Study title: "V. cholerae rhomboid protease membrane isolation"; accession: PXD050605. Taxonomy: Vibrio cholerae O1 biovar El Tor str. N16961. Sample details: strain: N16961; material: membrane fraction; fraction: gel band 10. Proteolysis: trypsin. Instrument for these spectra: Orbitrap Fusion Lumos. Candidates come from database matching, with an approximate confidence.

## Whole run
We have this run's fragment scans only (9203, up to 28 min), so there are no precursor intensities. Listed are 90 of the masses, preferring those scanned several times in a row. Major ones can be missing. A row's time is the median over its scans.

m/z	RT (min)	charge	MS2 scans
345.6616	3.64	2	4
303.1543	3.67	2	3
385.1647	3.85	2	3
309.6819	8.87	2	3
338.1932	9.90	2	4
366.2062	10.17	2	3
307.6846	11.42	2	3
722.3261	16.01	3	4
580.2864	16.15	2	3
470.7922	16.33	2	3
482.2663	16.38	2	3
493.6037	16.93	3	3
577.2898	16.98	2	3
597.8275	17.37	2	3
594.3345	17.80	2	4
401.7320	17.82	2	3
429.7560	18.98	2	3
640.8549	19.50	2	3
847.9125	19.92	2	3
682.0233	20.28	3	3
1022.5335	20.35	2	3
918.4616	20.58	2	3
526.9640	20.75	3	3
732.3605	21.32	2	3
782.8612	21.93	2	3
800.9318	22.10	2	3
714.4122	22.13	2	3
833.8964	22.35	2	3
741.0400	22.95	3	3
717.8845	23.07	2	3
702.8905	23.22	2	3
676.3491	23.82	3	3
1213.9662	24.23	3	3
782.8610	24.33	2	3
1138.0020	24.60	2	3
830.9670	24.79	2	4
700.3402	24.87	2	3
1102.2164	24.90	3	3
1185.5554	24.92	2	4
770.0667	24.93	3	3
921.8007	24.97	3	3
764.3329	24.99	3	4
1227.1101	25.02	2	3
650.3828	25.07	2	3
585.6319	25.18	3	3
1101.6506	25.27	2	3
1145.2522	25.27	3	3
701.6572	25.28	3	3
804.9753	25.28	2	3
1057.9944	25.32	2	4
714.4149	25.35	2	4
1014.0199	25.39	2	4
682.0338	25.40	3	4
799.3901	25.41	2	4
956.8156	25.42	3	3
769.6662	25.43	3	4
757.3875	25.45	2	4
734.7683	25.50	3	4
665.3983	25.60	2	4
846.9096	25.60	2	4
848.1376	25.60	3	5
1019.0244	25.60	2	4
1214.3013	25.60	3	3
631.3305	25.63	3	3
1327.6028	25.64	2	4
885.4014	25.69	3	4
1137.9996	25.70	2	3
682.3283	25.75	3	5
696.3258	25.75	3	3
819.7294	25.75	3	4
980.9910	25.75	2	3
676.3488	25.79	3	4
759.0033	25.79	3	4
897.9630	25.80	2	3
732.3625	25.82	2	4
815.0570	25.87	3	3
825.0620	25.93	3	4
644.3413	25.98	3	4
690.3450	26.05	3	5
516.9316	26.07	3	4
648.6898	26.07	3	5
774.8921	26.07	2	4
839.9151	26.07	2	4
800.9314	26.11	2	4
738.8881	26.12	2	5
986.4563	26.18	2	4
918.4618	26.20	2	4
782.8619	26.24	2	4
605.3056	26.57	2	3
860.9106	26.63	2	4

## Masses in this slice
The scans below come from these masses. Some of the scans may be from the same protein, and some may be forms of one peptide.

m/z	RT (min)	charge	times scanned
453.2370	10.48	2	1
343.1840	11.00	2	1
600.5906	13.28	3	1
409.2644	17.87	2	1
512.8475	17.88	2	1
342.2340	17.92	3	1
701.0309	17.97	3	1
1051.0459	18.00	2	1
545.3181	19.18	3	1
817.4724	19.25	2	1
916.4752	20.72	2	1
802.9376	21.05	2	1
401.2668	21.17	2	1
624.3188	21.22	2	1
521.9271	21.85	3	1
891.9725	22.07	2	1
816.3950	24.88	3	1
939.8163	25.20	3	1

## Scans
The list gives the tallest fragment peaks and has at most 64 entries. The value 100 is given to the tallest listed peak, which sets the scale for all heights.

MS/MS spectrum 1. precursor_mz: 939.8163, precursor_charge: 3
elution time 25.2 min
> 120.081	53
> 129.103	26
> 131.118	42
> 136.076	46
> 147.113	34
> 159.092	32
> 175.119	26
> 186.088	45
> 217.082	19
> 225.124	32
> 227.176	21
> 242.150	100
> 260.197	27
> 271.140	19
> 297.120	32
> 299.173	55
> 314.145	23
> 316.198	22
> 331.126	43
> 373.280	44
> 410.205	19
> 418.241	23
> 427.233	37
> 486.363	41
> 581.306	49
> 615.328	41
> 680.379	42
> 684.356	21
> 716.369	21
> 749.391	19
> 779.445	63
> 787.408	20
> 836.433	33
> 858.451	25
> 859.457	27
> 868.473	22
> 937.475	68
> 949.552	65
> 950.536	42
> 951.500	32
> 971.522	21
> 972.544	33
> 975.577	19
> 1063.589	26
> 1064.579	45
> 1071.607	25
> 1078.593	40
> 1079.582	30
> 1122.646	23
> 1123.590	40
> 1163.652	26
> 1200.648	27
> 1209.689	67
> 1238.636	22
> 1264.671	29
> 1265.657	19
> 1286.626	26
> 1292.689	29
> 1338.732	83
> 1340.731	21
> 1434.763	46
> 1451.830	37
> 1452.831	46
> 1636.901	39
Call: ALIDAELAALAEENEWEGIVVYGSVR (confidence 90%)
Source protein: Regulator of ribonuclease activity A (rraA, Q9KNQ9)
Identified fragments: 175.12 [y1]; 418.24 [y4]; 581.31 [y5]; 680.38 [y6]; 779.45 [y7]; 949.55 [y9]; 1078.59 [y10]; 1264.67 [y11]; 868.47 [b9]; 1292.69 [b13-H2O]; 136.08 [immonium Y]; 159.09 [immonium W]
Probable co-eluting peptide: LQGQIESFDQFVILLK/2 at m/z 939.52, with 147.11 [y1]; 242.15 [b2]; 260.20 [y2]; 299.17 [b3]; 373.28 [y3]; 427.23 [b4]; 486.36 [y4]; 1209.69 [y10]; 1338.73 [y11]; 1636.90 [y14]

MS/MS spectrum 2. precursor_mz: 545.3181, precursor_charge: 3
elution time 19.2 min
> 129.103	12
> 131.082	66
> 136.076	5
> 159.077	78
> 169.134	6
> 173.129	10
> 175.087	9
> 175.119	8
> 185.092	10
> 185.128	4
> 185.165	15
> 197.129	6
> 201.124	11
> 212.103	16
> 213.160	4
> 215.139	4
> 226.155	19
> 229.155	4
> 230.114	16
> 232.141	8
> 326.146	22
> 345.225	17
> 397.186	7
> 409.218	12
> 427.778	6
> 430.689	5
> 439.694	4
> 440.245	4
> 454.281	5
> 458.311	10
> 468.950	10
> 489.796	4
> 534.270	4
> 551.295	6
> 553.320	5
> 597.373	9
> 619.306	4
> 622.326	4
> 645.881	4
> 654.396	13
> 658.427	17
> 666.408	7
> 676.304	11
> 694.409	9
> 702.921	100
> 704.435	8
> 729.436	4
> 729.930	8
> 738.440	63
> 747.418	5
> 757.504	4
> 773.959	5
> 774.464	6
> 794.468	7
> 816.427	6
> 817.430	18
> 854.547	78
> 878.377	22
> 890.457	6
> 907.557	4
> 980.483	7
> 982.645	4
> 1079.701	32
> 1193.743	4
Call: SAAPNNPKPVISIIGR (confidence 99%)
Source protein: NodB homology domain-containing protein (VC_0239, Q9KVA7)
Identified fragments: 175.12 [y1]; 232.14 [y2]; 345.23 [y3]; 458.31 [y4]; 658.43 [y6]; 854.55 [y8]; 427.78 [y8²⁺]; 982.65 [y9]; 1079.70 [y10]; 1193.74 [y11]; 597.37 [y11²⁺]; 654.40 [y12²⁺]; 702.92 [y13²⁺]; 468.95 [y13³⁺]; 738.44 [y14²⁺]; 773.96 [y15²⁺]; 159.08 [b2]; 230.11 [b3]; 645.88 [y12-NH3²⁺]; 694.41 [y13-NH3²⁺]; 729.44 [y14-H2O²⁺]; 729.93 [y14-NH3²⁺]; 212.10 [b3-H2O]; 131.08 [a2]; 169.13 [internal PV-CO]; 173.13 [internal IS-CO]; 185.17 [internal VI-CO]; 197.13 [internal PV]; 201.12 [internal IS]; 213.16 [internal VI]; 226.16 [internal PK]; 326.15 [internal PNN]; 397.19 [internal APNN]; 551.30 [internal PNNPK]; 774.46 [y15²⁺ isotope]

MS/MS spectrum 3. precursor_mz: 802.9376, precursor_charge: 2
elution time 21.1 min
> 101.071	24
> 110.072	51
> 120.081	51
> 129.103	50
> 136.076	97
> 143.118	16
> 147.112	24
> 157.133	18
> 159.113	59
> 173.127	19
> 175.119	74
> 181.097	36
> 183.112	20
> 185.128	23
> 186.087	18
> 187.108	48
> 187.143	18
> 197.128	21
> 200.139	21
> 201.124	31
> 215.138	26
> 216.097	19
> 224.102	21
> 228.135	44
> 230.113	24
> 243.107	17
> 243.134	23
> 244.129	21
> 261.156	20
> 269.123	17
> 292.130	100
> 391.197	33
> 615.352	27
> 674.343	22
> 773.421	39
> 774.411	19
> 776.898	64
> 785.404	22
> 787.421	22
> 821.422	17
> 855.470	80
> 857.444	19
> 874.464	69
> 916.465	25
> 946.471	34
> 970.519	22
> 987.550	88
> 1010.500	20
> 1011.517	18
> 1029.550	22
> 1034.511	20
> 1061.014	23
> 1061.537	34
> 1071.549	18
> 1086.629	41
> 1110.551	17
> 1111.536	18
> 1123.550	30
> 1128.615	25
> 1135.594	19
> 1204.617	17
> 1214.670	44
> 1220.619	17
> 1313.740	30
Call: YQVQVITGTPLTER (confidence 99%)
Source protein: NodB homology domain-containing protein (VC_0239, Q9KVA7)
Identified fragments: 175.12 [y1]; 615.35 [y5]; 773.42 [y7]; 874.46 [y8]; 987.55 [y9]; 1086.63 [y10]; 1214.67 [y11]; 1313.74 [y12]; 292.13 [b2]; 391.20 [b3]; 857.44 [y8-NH3]; 970.52 [y9-NH3]; 101.07 [immonium Q]; 136.08 [immonium Y]

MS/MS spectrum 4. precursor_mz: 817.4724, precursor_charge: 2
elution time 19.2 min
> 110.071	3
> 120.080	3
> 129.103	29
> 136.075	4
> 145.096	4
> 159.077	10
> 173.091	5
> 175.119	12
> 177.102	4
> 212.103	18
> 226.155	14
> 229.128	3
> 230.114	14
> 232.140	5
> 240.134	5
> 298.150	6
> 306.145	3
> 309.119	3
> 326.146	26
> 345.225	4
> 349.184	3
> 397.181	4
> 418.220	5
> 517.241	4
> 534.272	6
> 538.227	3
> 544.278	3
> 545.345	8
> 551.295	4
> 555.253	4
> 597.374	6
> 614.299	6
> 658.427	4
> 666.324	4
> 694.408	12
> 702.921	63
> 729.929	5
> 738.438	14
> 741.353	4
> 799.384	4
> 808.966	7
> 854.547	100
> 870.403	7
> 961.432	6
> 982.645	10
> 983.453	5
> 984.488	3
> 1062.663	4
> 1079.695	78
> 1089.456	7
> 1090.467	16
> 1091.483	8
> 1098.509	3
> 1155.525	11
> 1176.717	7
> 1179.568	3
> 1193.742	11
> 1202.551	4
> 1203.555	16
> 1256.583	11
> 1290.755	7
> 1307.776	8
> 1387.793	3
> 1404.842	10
The same neutral mass as scan 2, in a different charge state and at about the same time. The peaks in common include that scan's y6, y8, y9, y10, y11, y11²⁺, y13²⁺ and y14²⁺.
Call: SAAPNNPKPVISIIGR (confidence 99%)
Source protein: NodB homology domain-containing protein (VC_0239, Q9KVA7)
Identified fragments: 175.12 [y1]; 232.14 [y2]; 345.23 [y3]; 545.35 [y5]; 658.43 [y6]; 854.55 [y8]; 982.65 [y9]; 1079.70 [y10]; 1193.74 [y11]; 597.37 [y11²⁺]; 1307.78 [y12]; 1404.84 [y13]; 702.92 [y13²⁺]; 738.44 [y14²⁺]; 159.08 [b2]; 230.11 [b3]; 555.25 [b6]; 1062.66 [y10-NH3]; 1176.72 [y11-NH3]; 1290.76 [y12-NH3]; 694.41 [y13-NH3²⁺]; 729.93 [y14-NH3²⁺]; 212.10 [b3-H2O]; 538.23 [b6-NH3]; 808.97 [parent-NH3²⁺]; 226.16 [internal PK]; 240.13 [internal AAP]; 326.15 [internal PNN]; 397.18 [internal APNN]; 551.30 [internal PNNPK]

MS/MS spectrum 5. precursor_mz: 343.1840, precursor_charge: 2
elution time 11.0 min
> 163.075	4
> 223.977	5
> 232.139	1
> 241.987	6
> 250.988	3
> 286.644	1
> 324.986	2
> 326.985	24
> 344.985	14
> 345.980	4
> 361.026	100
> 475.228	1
Call: unidentified

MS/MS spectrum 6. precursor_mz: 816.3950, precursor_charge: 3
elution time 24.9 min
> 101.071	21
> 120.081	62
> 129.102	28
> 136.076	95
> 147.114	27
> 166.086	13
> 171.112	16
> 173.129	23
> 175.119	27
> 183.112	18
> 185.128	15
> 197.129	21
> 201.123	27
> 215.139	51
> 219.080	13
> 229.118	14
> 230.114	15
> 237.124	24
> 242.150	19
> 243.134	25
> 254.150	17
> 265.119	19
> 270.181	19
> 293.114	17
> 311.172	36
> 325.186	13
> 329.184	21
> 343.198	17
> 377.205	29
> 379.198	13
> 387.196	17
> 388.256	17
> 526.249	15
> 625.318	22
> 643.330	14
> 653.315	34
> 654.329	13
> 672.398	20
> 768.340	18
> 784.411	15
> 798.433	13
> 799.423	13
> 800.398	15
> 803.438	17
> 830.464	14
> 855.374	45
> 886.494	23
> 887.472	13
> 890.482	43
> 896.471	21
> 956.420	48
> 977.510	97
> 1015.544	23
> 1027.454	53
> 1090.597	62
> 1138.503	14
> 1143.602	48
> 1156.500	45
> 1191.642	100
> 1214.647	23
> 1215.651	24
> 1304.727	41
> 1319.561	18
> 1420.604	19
Call: ELATEVASLLTYEATSDFETEK (confidence 99%)
Source protein: Uracil phosphoribosyltransferase (upp, Q9KPY7)
Identified fragments: 147.11 [y1]; 377.21 [y3]; 653.32 [y5]; 768.34 [y6]; 855.37 [y7]; 956.42 [y8]; 1027.45 [y9]; 1156.50 [y10]; 1319.56 [y11]; 1420.60 [y12]; 243.13 [b2]; 643.33 [b6]; 129.10 [y1-H2O]; 526.25 [b5-H2O]; 625.32 [b6-H2O]; 896.47 [b9-H2O]; 215.14 [a2]; 120.08 [immonium F]; 136.08 [immonium Y]

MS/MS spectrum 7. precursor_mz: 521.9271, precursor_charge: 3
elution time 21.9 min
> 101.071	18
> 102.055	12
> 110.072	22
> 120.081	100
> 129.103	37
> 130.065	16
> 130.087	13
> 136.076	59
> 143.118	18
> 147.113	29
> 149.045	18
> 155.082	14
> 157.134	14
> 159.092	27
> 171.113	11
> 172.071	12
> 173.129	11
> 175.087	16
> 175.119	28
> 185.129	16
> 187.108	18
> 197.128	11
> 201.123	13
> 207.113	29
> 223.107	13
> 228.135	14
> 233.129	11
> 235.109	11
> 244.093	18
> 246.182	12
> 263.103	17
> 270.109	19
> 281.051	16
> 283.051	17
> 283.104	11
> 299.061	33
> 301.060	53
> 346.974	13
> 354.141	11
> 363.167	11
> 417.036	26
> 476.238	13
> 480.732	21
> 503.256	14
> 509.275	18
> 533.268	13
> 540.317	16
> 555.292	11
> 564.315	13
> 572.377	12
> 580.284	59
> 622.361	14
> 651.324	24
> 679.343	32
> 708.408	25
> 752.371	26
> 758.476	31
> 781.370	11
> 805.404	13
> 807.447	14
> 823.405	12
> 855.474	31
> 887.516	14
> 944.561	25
Call: QGNALAWATAGGSGFR (confidence 90%)
Source protein: Small ribosomal subunit protein uS11 (rpsK, P66367)
Identified fragments: 175.12 [y1]; 580.28 [y6]; 651.32 [y7]; 752.37 [y8]; 823.41 [y9]; 555.29 [b6]; 805.40 [y9-H2O]; 283.10 [b3-NH3]; 354.14 [b4-NH3]; 101.07 [a1]; 120.08 [immonium F]; 159.09 [immonium W]

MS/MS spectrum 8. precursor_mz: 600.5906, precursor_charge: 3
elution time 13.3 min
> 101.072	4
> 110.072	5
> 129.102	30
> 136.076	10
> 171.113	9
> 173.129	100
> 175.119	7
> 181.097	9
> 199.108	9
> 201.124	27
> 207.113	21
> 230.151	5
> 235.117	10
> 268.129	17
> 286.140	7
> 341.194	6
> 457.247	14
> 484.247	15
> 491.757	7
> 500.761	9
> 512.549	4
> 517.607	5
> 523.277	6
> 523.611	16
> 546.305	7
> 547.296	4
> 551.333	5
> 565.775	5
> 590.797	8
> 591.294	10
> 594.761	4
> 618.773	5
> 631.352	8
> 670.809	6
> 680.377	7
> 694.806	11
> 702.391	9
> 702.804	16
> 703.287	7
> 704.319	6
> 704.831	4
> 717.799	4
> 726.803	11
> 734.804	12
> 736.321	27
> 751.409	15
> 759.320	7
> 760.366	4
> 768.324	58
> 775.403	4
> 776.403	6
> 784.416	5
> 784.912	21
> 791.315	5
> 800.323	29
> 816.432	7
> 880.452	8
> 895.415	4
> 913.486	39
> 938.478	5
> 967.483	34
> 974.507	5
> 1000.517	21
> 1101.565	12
Call: unknown
Seems to contain ions of: AYSEAETFRK/2 at m/z 601.30, with 551.33 [y4]; 680.38 [y5]; 751.41 [y6]; 880.45 [y7]; 967.48 [y8]

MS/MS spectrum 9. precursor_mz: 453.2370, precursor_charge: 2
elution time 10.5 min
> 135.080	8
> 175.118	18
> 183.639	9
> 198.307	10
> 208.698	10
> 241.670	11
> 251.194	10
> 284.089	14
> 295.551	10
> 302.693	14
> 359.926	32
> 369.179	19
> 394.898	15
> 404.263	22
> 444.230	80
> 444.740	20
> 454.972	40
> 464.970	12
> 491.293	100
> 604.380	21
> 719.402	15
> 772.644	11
Call: EGDISTKR (confidence 99%)
Source protein: Uracil phosphoribosyltransferase (upp, Q9KPY7)
Identified fragments: 175.12 [y1]; 404.26 [y3]; 491.29 [y4]; 604.38 [y5]; 302.69 [y5²⁺]; 719.40 [y6]; 284.09 [b3-H2O]; 444.23 [parent-H2O²⁺]

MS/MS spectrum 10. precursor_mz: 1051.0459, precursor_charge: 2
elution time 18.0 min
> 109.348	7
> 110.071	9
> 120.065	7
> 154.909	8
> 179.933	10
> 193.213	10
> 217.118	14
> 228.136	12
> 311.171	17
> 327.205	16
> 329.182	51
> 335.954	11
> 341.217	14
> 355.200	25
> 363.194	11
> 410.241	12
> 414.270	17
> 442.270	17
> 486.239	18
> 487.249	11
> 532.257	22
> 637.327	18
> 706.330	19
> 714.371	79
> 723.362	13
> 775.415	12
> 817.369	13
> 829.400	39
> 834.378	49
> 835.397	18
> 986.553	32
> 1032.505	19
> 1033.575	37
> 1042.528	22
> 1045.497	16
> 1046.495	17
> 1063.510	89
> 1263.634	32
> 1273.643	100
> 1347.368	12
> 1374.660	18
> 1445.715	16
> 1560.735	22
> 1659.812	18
Call: ITNIVDATPIPHN(deam)GC(cam)RPPK (confidence 99%)
Source protein: Small ribosomal subunit protein uS11 (rpsK, P66367)
Identified fragments: 341.22 [y3]; 714.37 [y6]; 829.40 [y7]; 1063.51 [y9]; 532.26 [y9²⁺]; 1273.64 [y11]; 637.33 [y11²⁺]; 1445.72 [y13]; 723.36 [y13²⁺]; 1560.74 [y14]; 1659.81 [y15]; 329.18 [b3]; 442.27 [b4]; 1046.50 [y9-NH3]; 311.17 [b3-H2O]; 414.27 [a4]; 1042.53 [parent-NH3²⁺]; 228.14 [internal NI]; 110.07 [immonium H]

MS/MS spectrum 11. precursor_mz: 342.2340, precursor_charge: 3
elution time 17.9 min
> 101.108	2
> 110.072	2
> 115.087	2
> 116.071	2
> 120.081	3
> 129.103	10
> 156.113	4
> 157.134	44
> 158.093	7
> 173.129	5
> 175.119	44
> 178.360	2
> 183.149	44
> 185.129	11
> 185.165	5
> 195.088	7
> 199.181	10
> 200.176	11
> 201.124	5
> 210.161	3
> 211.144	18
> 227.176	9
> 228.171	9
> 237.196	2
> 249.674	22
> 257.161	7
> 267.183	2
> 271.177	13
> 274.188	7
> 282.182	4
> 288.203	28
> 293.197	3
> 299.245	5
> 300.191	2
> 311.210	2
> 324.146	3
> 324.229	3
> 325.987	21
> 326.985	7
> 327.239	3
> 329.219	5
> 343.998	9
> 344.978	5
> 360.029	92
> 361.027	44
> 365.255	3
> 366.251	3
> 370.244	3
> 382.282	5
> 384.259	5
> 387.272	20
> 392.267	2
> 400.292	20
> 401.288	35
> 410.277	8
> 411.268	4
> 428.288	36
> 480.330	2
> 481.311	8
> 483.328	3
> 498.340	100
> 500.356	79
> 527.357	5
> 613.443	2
Call: KVTVVPILR (confidence 99%)
Source protein: Uracil phosphoribosyltransferase (upp, Q9KPY7)
Identified fragments: 175.12 [y1]; 288.20 [y2]; 401.29 [y3]; 498.34 [y4]; 249.67 [y4²⁺]; 228.17 [b2]; 329.22 [b3]; 428.29 [b4]; 527.36 [b5]; 158.09 [y1-NH3]; 271.18 [y2-NH3]; 384.26 [y3-NH3]; 480.33 [y4-H2O]; 481.31 [y4-NH3]; 210.16 [b2-H2O]; 211.14 [b2-NH3]; 311.21 [b3-H2O]; 410.28 [b4-H2O]; 101.11 [a1]; 200.18 [a2]; 400.29 [a4]; 173.13 [internal VT-CO]; 199.18 [internal IL-CO]; 201.12 [internal VT]; 227.18 [internal IL]; 282.18 [internal VTV-H2O]; 300.19 [internal VTV]; 324.23 [internal PIL]

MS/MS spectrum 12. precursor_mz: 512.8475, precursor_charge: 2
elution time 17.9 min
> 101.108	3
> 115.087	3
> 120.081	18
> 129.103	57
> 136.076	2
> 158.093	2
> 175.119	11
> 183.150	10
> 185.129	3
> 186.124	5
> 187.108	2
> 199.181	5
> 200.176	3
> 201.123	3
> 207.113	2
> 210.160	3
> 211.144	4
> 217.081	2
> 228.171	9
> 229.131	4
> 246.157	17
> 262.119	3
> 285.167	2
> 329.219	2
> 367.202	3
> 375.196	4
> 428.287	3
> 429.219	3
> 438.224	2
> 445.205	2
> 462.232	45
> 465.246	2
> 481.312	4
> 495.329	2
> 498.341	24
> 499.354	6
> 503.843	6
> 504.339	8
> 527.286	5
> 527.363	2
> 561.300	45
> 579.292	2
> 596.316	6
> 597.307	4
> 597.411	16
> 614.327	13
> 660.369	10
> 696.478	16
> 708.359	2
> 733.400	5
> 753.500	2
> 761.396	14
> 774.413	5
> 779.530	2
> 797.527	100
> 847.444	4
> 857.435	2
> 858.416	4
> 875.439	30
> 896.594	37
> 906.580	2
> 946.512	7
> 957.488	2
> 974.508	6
Same neutral mass as scan 11, at another charge and at about the same time. The peaks in common include scan 11's b2, b3, b4, y1 and y4.
Call: KVTVVPILR (confidence 99%)
Source protein: Uracil phosphoribosyltransferase (upp, Q9KPY7)
Identified fragments: 175.12 [y1]; 498.34 [y4]; 597.41 [y5]; 696.48 [y6]; 797.53 [y7]; 896.59 [y8]; 228.17 [b2]; 329.22 [b3]; 428.29 [b4]; 158.09 [y1-NH3]; 481.31 [y4-NH3]; 210.16 [b2-H2O]; 211.14 [b2-NH3]; 101.11 [a1]; 200.18 [a2]; 503.84 [parent-H2O²⁺]; 504.34 [parent-NH3²⁺]; 201.12 [internal VT]
Probable co-eluting peptide: QRIESFNVVSEAR/3 at m/z 512.27, with 246.16 [y2]; 285.17 [b2]; 375.20 [y3]; 462.23 [y4]; 561.30 [y5]; 614.33 [b5]; 660.37 [y6]; 761.40 [b6]; 774.41 [y7]; 875.44 [b7]; 974.51 [b8]

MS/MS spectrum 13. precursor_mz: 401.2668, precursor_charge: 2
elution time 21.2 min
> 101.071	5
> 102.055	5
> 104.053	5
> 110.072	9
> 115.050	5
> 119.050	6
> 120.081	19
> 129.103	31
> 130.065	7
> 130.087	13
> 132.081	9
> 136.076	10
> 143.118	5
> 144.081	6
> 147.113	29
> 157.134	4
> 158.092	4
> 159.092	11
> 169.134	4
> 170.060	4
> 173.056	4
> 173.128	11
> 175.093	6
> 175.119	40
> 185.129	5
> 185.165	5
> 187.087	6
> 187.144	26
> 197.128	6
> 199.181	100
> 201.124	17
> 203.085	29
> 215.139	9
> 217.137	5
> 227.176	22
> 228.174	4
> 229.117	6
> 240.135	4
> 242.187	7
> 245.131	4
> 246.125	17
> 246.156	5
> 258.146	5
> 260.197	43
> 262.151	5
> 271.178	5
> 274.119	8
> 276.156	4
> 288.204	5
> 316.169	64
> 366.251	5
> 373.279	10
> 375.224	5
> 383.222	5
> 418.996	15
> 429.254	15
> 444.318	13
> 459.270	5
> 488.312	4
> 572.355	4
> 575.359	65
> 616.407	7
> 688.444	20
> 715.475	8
Call: LIMAIIK (confidence 98%)
Source protein: Phosphate-specific transport system accessory protein PhoU (VC_0727, Q9KU03)
Identified fragments: 147.11 [y1]; 260.20 [y2]; 373.28 [y3]; 444.32 [y4]; 575.36 [y5]; 688.44 [y6]; 227.18 [b2]; 429.25 [b4]; 129.10 [y1-H2O]; 130.09 [y1-NH3]; 242.19 [y2-H2O]; 199.18 [a2]; 316.17 [internal IMA]; 104.05 [immonium M]

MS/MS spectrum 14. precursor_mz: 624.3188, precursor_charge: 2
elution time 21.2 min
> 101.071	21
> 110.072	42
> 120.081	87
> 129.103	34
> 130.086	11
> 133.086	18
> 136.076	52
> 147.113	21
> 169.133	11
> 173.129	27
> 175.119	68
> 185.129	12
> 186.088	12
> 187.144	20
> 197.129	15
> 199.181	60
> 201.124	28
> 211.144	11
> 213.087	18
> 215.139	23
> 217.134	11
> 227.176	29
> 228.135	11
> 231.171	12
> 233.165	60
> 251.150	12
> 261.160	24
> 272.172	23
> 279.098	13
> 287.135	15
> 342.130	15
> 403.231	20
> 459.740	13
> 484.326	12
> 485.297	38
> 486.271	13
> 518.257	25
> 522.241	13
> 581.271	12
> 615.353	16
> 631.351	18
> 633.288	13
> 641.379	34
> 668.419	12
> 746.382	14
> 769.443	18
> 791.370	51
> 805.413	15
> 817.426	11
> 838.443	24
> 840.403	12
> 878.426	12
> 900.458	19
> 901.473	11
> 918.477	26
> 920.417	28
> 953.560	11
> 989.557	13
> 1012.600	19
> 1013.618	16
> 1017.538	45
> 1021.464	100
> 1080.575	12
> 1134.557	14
Call: LLTEC(cam)LDLDR (confidence 99%)
Source protein: NodB homology domain-containing protein (VC_0239, Q9KVA7)
Identified fragments: 175.12 [y1]; 403.23 [y3]; 518.26 [y4]; 791.37 [y6]; 920.42 [y7]; 1021.46 [y8]; 1134.56 [y9]; 227.18 [b2]; 199.18 [a2]

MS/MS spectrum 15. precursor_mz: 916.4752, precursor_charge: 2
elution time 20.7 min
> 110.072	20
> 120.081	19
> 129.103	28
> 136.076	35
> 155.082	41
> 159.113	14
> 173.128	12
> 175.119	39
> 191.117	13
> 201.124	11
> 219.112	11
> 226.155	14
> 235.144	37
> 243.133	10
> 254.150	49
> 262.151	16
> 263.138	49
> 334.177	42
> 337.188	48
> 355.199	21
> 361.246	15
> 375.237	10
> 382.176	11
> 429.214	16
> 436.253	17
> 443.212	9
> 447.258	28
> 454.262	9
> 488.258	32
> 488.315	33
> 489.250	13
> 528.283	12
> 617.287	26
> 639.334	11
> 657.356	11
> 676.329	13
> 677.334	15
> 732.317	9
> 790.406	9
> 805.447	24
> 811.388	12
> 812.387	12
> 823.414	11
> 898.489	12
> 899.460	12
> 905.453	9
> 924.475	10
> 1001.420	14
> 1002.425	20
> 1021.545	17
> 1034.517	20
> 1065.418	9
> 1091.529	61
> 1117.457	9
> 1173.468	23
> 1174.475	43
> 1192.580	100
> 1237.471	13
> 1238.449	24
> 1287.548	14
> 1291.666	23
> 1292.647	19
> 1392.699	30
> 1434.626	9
Call: SVPGVTVTGGGDTTDISIR (confidence 99%)
Source protein: Iron-regulated outer membrane virulence protein (irgA, P0C6R0)
Identified fragments: 175.12 [y1]; 375.24 [y3]; 488.32 [y4]; 805.45 [y7]; 489.25 [y9²⁺]; 1034.52 [y10]; 1091.53 [y11]; 1192.58 [y12]; 1291.67 [y13]; 1392.70 [y14]; 823.41 [y17²⁺]; 159.11 [a2]; 254.15 [internal VPG]; 355.20 [internal PGVT]
Probable co-eluting peptide: VYAFLGDGEM(ox)DEPESR/2 at m/z 915.90, with 262.15 [y2]; 263.14 [b2]; 334.18 [b3]; 617.29 [y5]; 732.32 [y6]; 1065.42 [y9]; 1237.47 [y11]

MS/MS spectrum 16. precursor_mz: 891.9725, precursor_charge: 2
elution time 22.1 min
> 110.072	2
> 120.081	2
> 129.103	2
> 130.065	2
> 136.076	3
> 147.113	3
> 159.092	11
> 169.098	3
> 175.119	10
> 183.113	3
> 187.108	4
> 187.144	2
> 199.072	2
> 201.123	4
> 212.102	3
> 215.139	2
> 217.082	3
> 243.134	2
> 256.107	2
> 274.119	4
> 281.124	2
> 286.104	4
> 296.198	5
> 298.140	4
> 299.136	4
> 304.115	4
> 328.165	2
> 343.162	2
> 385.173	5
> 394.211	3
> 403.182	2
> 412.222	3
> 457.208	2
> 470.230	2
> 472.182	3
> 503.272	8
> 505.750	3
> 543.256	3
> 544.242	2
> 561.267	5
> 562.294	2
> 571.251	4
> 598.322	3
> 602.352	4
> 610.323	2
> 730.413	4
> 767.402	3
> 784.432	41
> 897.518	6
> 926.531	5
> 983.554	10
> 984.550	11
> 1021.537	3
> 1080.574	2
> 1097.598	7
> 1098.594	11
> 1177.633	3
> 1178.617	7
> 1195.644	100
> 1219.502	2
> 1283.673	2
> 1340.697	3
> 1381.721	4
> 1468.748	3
Call: VTIEGWNGPVQVDQIK (confidence 99%)
Source protein: Uracil phosphoribosyltransferase (upp, Q9KPY7)
Identified fragments: 147.11 [y1]; 602.35 [y5]; 730.41 [y6]; 926.53 [y8]; 983.55 [y9]; 1097.60 [y10]; 1283.67 [y11]; 1340.70 [y12]; 201.12 [b2]; 129.10 [y1-H2O]; 1080.57 [y10-NH3]; 183.11 [b2-H2O]; 296.20 [b3-H2O]; 159.09 [immonium W]; 984.55 [y9 isotope]

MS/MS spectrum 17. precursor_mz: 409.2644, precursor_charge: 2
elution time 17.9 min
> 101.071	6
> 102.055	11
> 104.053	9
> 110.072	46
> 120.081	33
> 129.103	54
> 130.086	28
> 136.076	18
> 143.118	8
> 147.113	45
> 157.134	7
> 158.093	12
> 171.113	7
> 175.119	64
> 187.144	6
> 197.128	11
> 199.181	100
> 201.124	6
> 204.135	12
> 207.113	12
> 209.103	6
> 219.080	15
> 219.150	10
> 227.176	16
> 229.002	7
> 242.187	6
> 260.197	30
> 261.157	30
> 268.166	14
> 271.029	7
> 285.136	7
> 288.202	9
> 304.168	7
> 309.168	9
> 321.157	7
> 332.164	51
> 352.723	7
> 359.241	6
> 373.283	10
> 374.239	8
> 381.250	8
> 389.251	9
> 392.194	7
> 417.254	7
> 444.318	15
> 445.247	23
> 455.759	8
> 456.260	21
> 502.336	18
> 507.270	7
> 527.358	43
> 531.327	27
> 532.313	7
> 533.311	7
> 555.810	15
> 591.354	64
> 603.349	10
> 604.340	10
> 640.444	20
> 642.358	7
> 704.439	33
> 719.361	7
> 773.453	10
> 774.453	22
Against scan 13, the neutral mass is about 16.00 Da heavier. Shared peaks include scan 13's b2, y1, y2, y3 and y4. Moved by the same mass: that scan's b4 to 445.25, y5 to 591.35, y6 to 704.44.
Call: LIM(ox)AIIK (confidence 99%)
Source protein: Phosphate-specific transport system accessory protein PhoU (VC_0727, Q9KU03)
Identified fragments: 147.11 [y1]; 260.20 [y2]; 373.28 [y3]; 444.32 [y4]; 591.35 [y5]; 704.44 [y6]; 352.72 [y6²⁺]; 227.18 [b2]; 445.25 [b4]; 129.10 [y1-H2O]; 130.09 [y1-NH3]; 242.19 [y2-H2O]; 527.36 [y5-CH4SO]; 640.44 [y6-CH4SO]; 381.25 [b4-CH4SO]; 199.18 [a2]; 417.25 [a4]; 332.16 [internal IM(ox)A]; 104.05 [immonium M]

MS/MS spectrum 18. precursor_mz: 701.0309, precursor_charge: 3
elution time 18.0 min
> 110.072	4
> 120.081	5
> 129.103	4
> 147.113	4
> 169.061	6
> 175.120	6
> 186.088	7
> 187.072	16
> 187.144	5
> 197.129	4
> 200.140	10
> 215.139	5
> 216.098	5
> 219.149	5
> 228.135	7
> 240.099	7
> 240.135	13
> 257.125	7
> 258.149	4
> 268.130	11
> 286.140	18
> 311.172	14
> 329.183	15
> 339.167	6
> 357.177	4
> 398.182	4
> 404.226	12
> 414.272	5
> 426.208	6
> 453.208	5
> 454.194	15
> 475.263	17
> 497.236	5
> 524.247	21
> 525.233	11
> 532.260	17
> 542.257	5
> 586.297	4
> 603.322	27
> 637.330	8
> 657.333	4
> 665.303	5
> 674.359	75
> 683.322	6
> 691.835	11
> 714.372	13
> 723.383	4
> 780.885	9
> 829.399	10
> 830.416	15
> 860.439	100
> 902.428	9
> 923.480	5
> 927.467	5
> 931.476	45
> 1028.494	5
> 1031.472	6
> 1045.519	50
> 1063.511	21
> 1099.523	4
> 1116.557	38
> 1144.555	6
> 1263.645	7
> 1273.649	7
The same neutral mass as scan 10, at another charge and at about the same time. Recurring here: scan 10's b3, y6, y7, y9, y9²⁺, y11 and y11²⁺.
Call: ITNIVDATPIPHN(deam)GC(cam)RPPK (confidence 99%)
Source protein: Small ribosomal subunit protein uS11 (rpsK, P66367)
Identified fragments: 147.11 [y1]; 714.37 [y6]; 829.40 [y7]; 1063.51 [y9]; 532.26 [y9²⁺]; 1273.65 [y11]; 637.33 [y11²⁺]; 780.89 [y14²⁺]; 830.42 [y15²⁺]; 215.14 [b2]; 329.18 [b3]; 129.10 [y1-H2O]; 197.13 [b2-H2O]; 311.17 [b3-H2O]; 187.14 [a2]; 110.07 [immonium H]

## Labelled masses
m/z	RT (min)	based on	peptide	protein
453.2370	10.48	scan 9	EGDISTKR	upp
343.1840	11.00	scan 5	not assigned	-
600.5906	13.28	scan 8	not assigned	-
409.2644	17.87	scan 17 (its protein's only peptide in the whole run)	LIM(ox)AIIK	Phosphate-specific transport system accessory protein PhoU (Q9KU03) (rests on one peptide)
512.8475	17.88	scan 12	KVTVVPILR	upp
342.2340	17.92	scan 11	KVTVVPILR	upp
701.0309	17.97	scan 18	ITNIVDATPIPHN(deam)GC(cam)RPPK	rpsK
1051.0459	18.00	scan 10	ITNIVDATPIPHN(deam)GC(cam)RPPK	rpsK
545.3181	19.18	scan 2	SAAPNNPKPVISIIGR	NodB homology domain-containing protein (Q9KVA7)
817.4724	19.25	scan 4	SAAPNNPKPVISIIGR	NodB homology domain-containing protein (Q9KVA7)
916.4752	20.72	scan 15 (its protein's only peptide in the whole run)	SVPGVTVTGGGDTTDISIR	irgA (rests on one peptide)
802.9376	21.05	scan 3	YQVQVITGTPLTER	NodB homology domain-containing protein (Q9KVA7)
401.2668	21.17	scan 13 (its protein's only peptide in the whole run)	LIMAIIK	Phosphate-specific transport system accessory protein PhoU (Q9KU03) (rests on one peptide)
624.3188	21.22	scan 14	LLTEC(cam)LDLDR	NodB homology domain-containing protein (Q9KVA7)
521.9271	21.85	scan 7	QGNALAWATAGGSGFR	rpsK
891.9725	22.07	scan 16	VTIEGWNGPVQVDQIK	upp
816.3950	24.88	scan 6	ELATEVASLLTYEATSDFETEK	upp
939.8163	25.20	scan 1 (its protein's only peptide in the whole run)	ALIDAELAALAEENEWEGIVVYGSVR	rraA (rests on one peptide)

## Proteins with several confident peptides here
- Scans 2, 3, 4 and 14: 3 peptides of NodB homology domain-containing protein (VC_0239, Q9KVA7). These scans cover residues 163-178 and 190-213 of its 590 residues.
- Scans 6, 9, 11, 12 and 16: 4 peptides of Uracil phosphoribosyltransferase (upp, Q9KPY7). These scans cover residues 20-27, 30-67 and 70-78 of its 208 residues.
- Scans 7, 10 and 18: 2 peptides of Small ribosomal subunit protein uS11 (rpsK, P66367). These scans cover residues 38-53 and 107-125 of its 129 residues.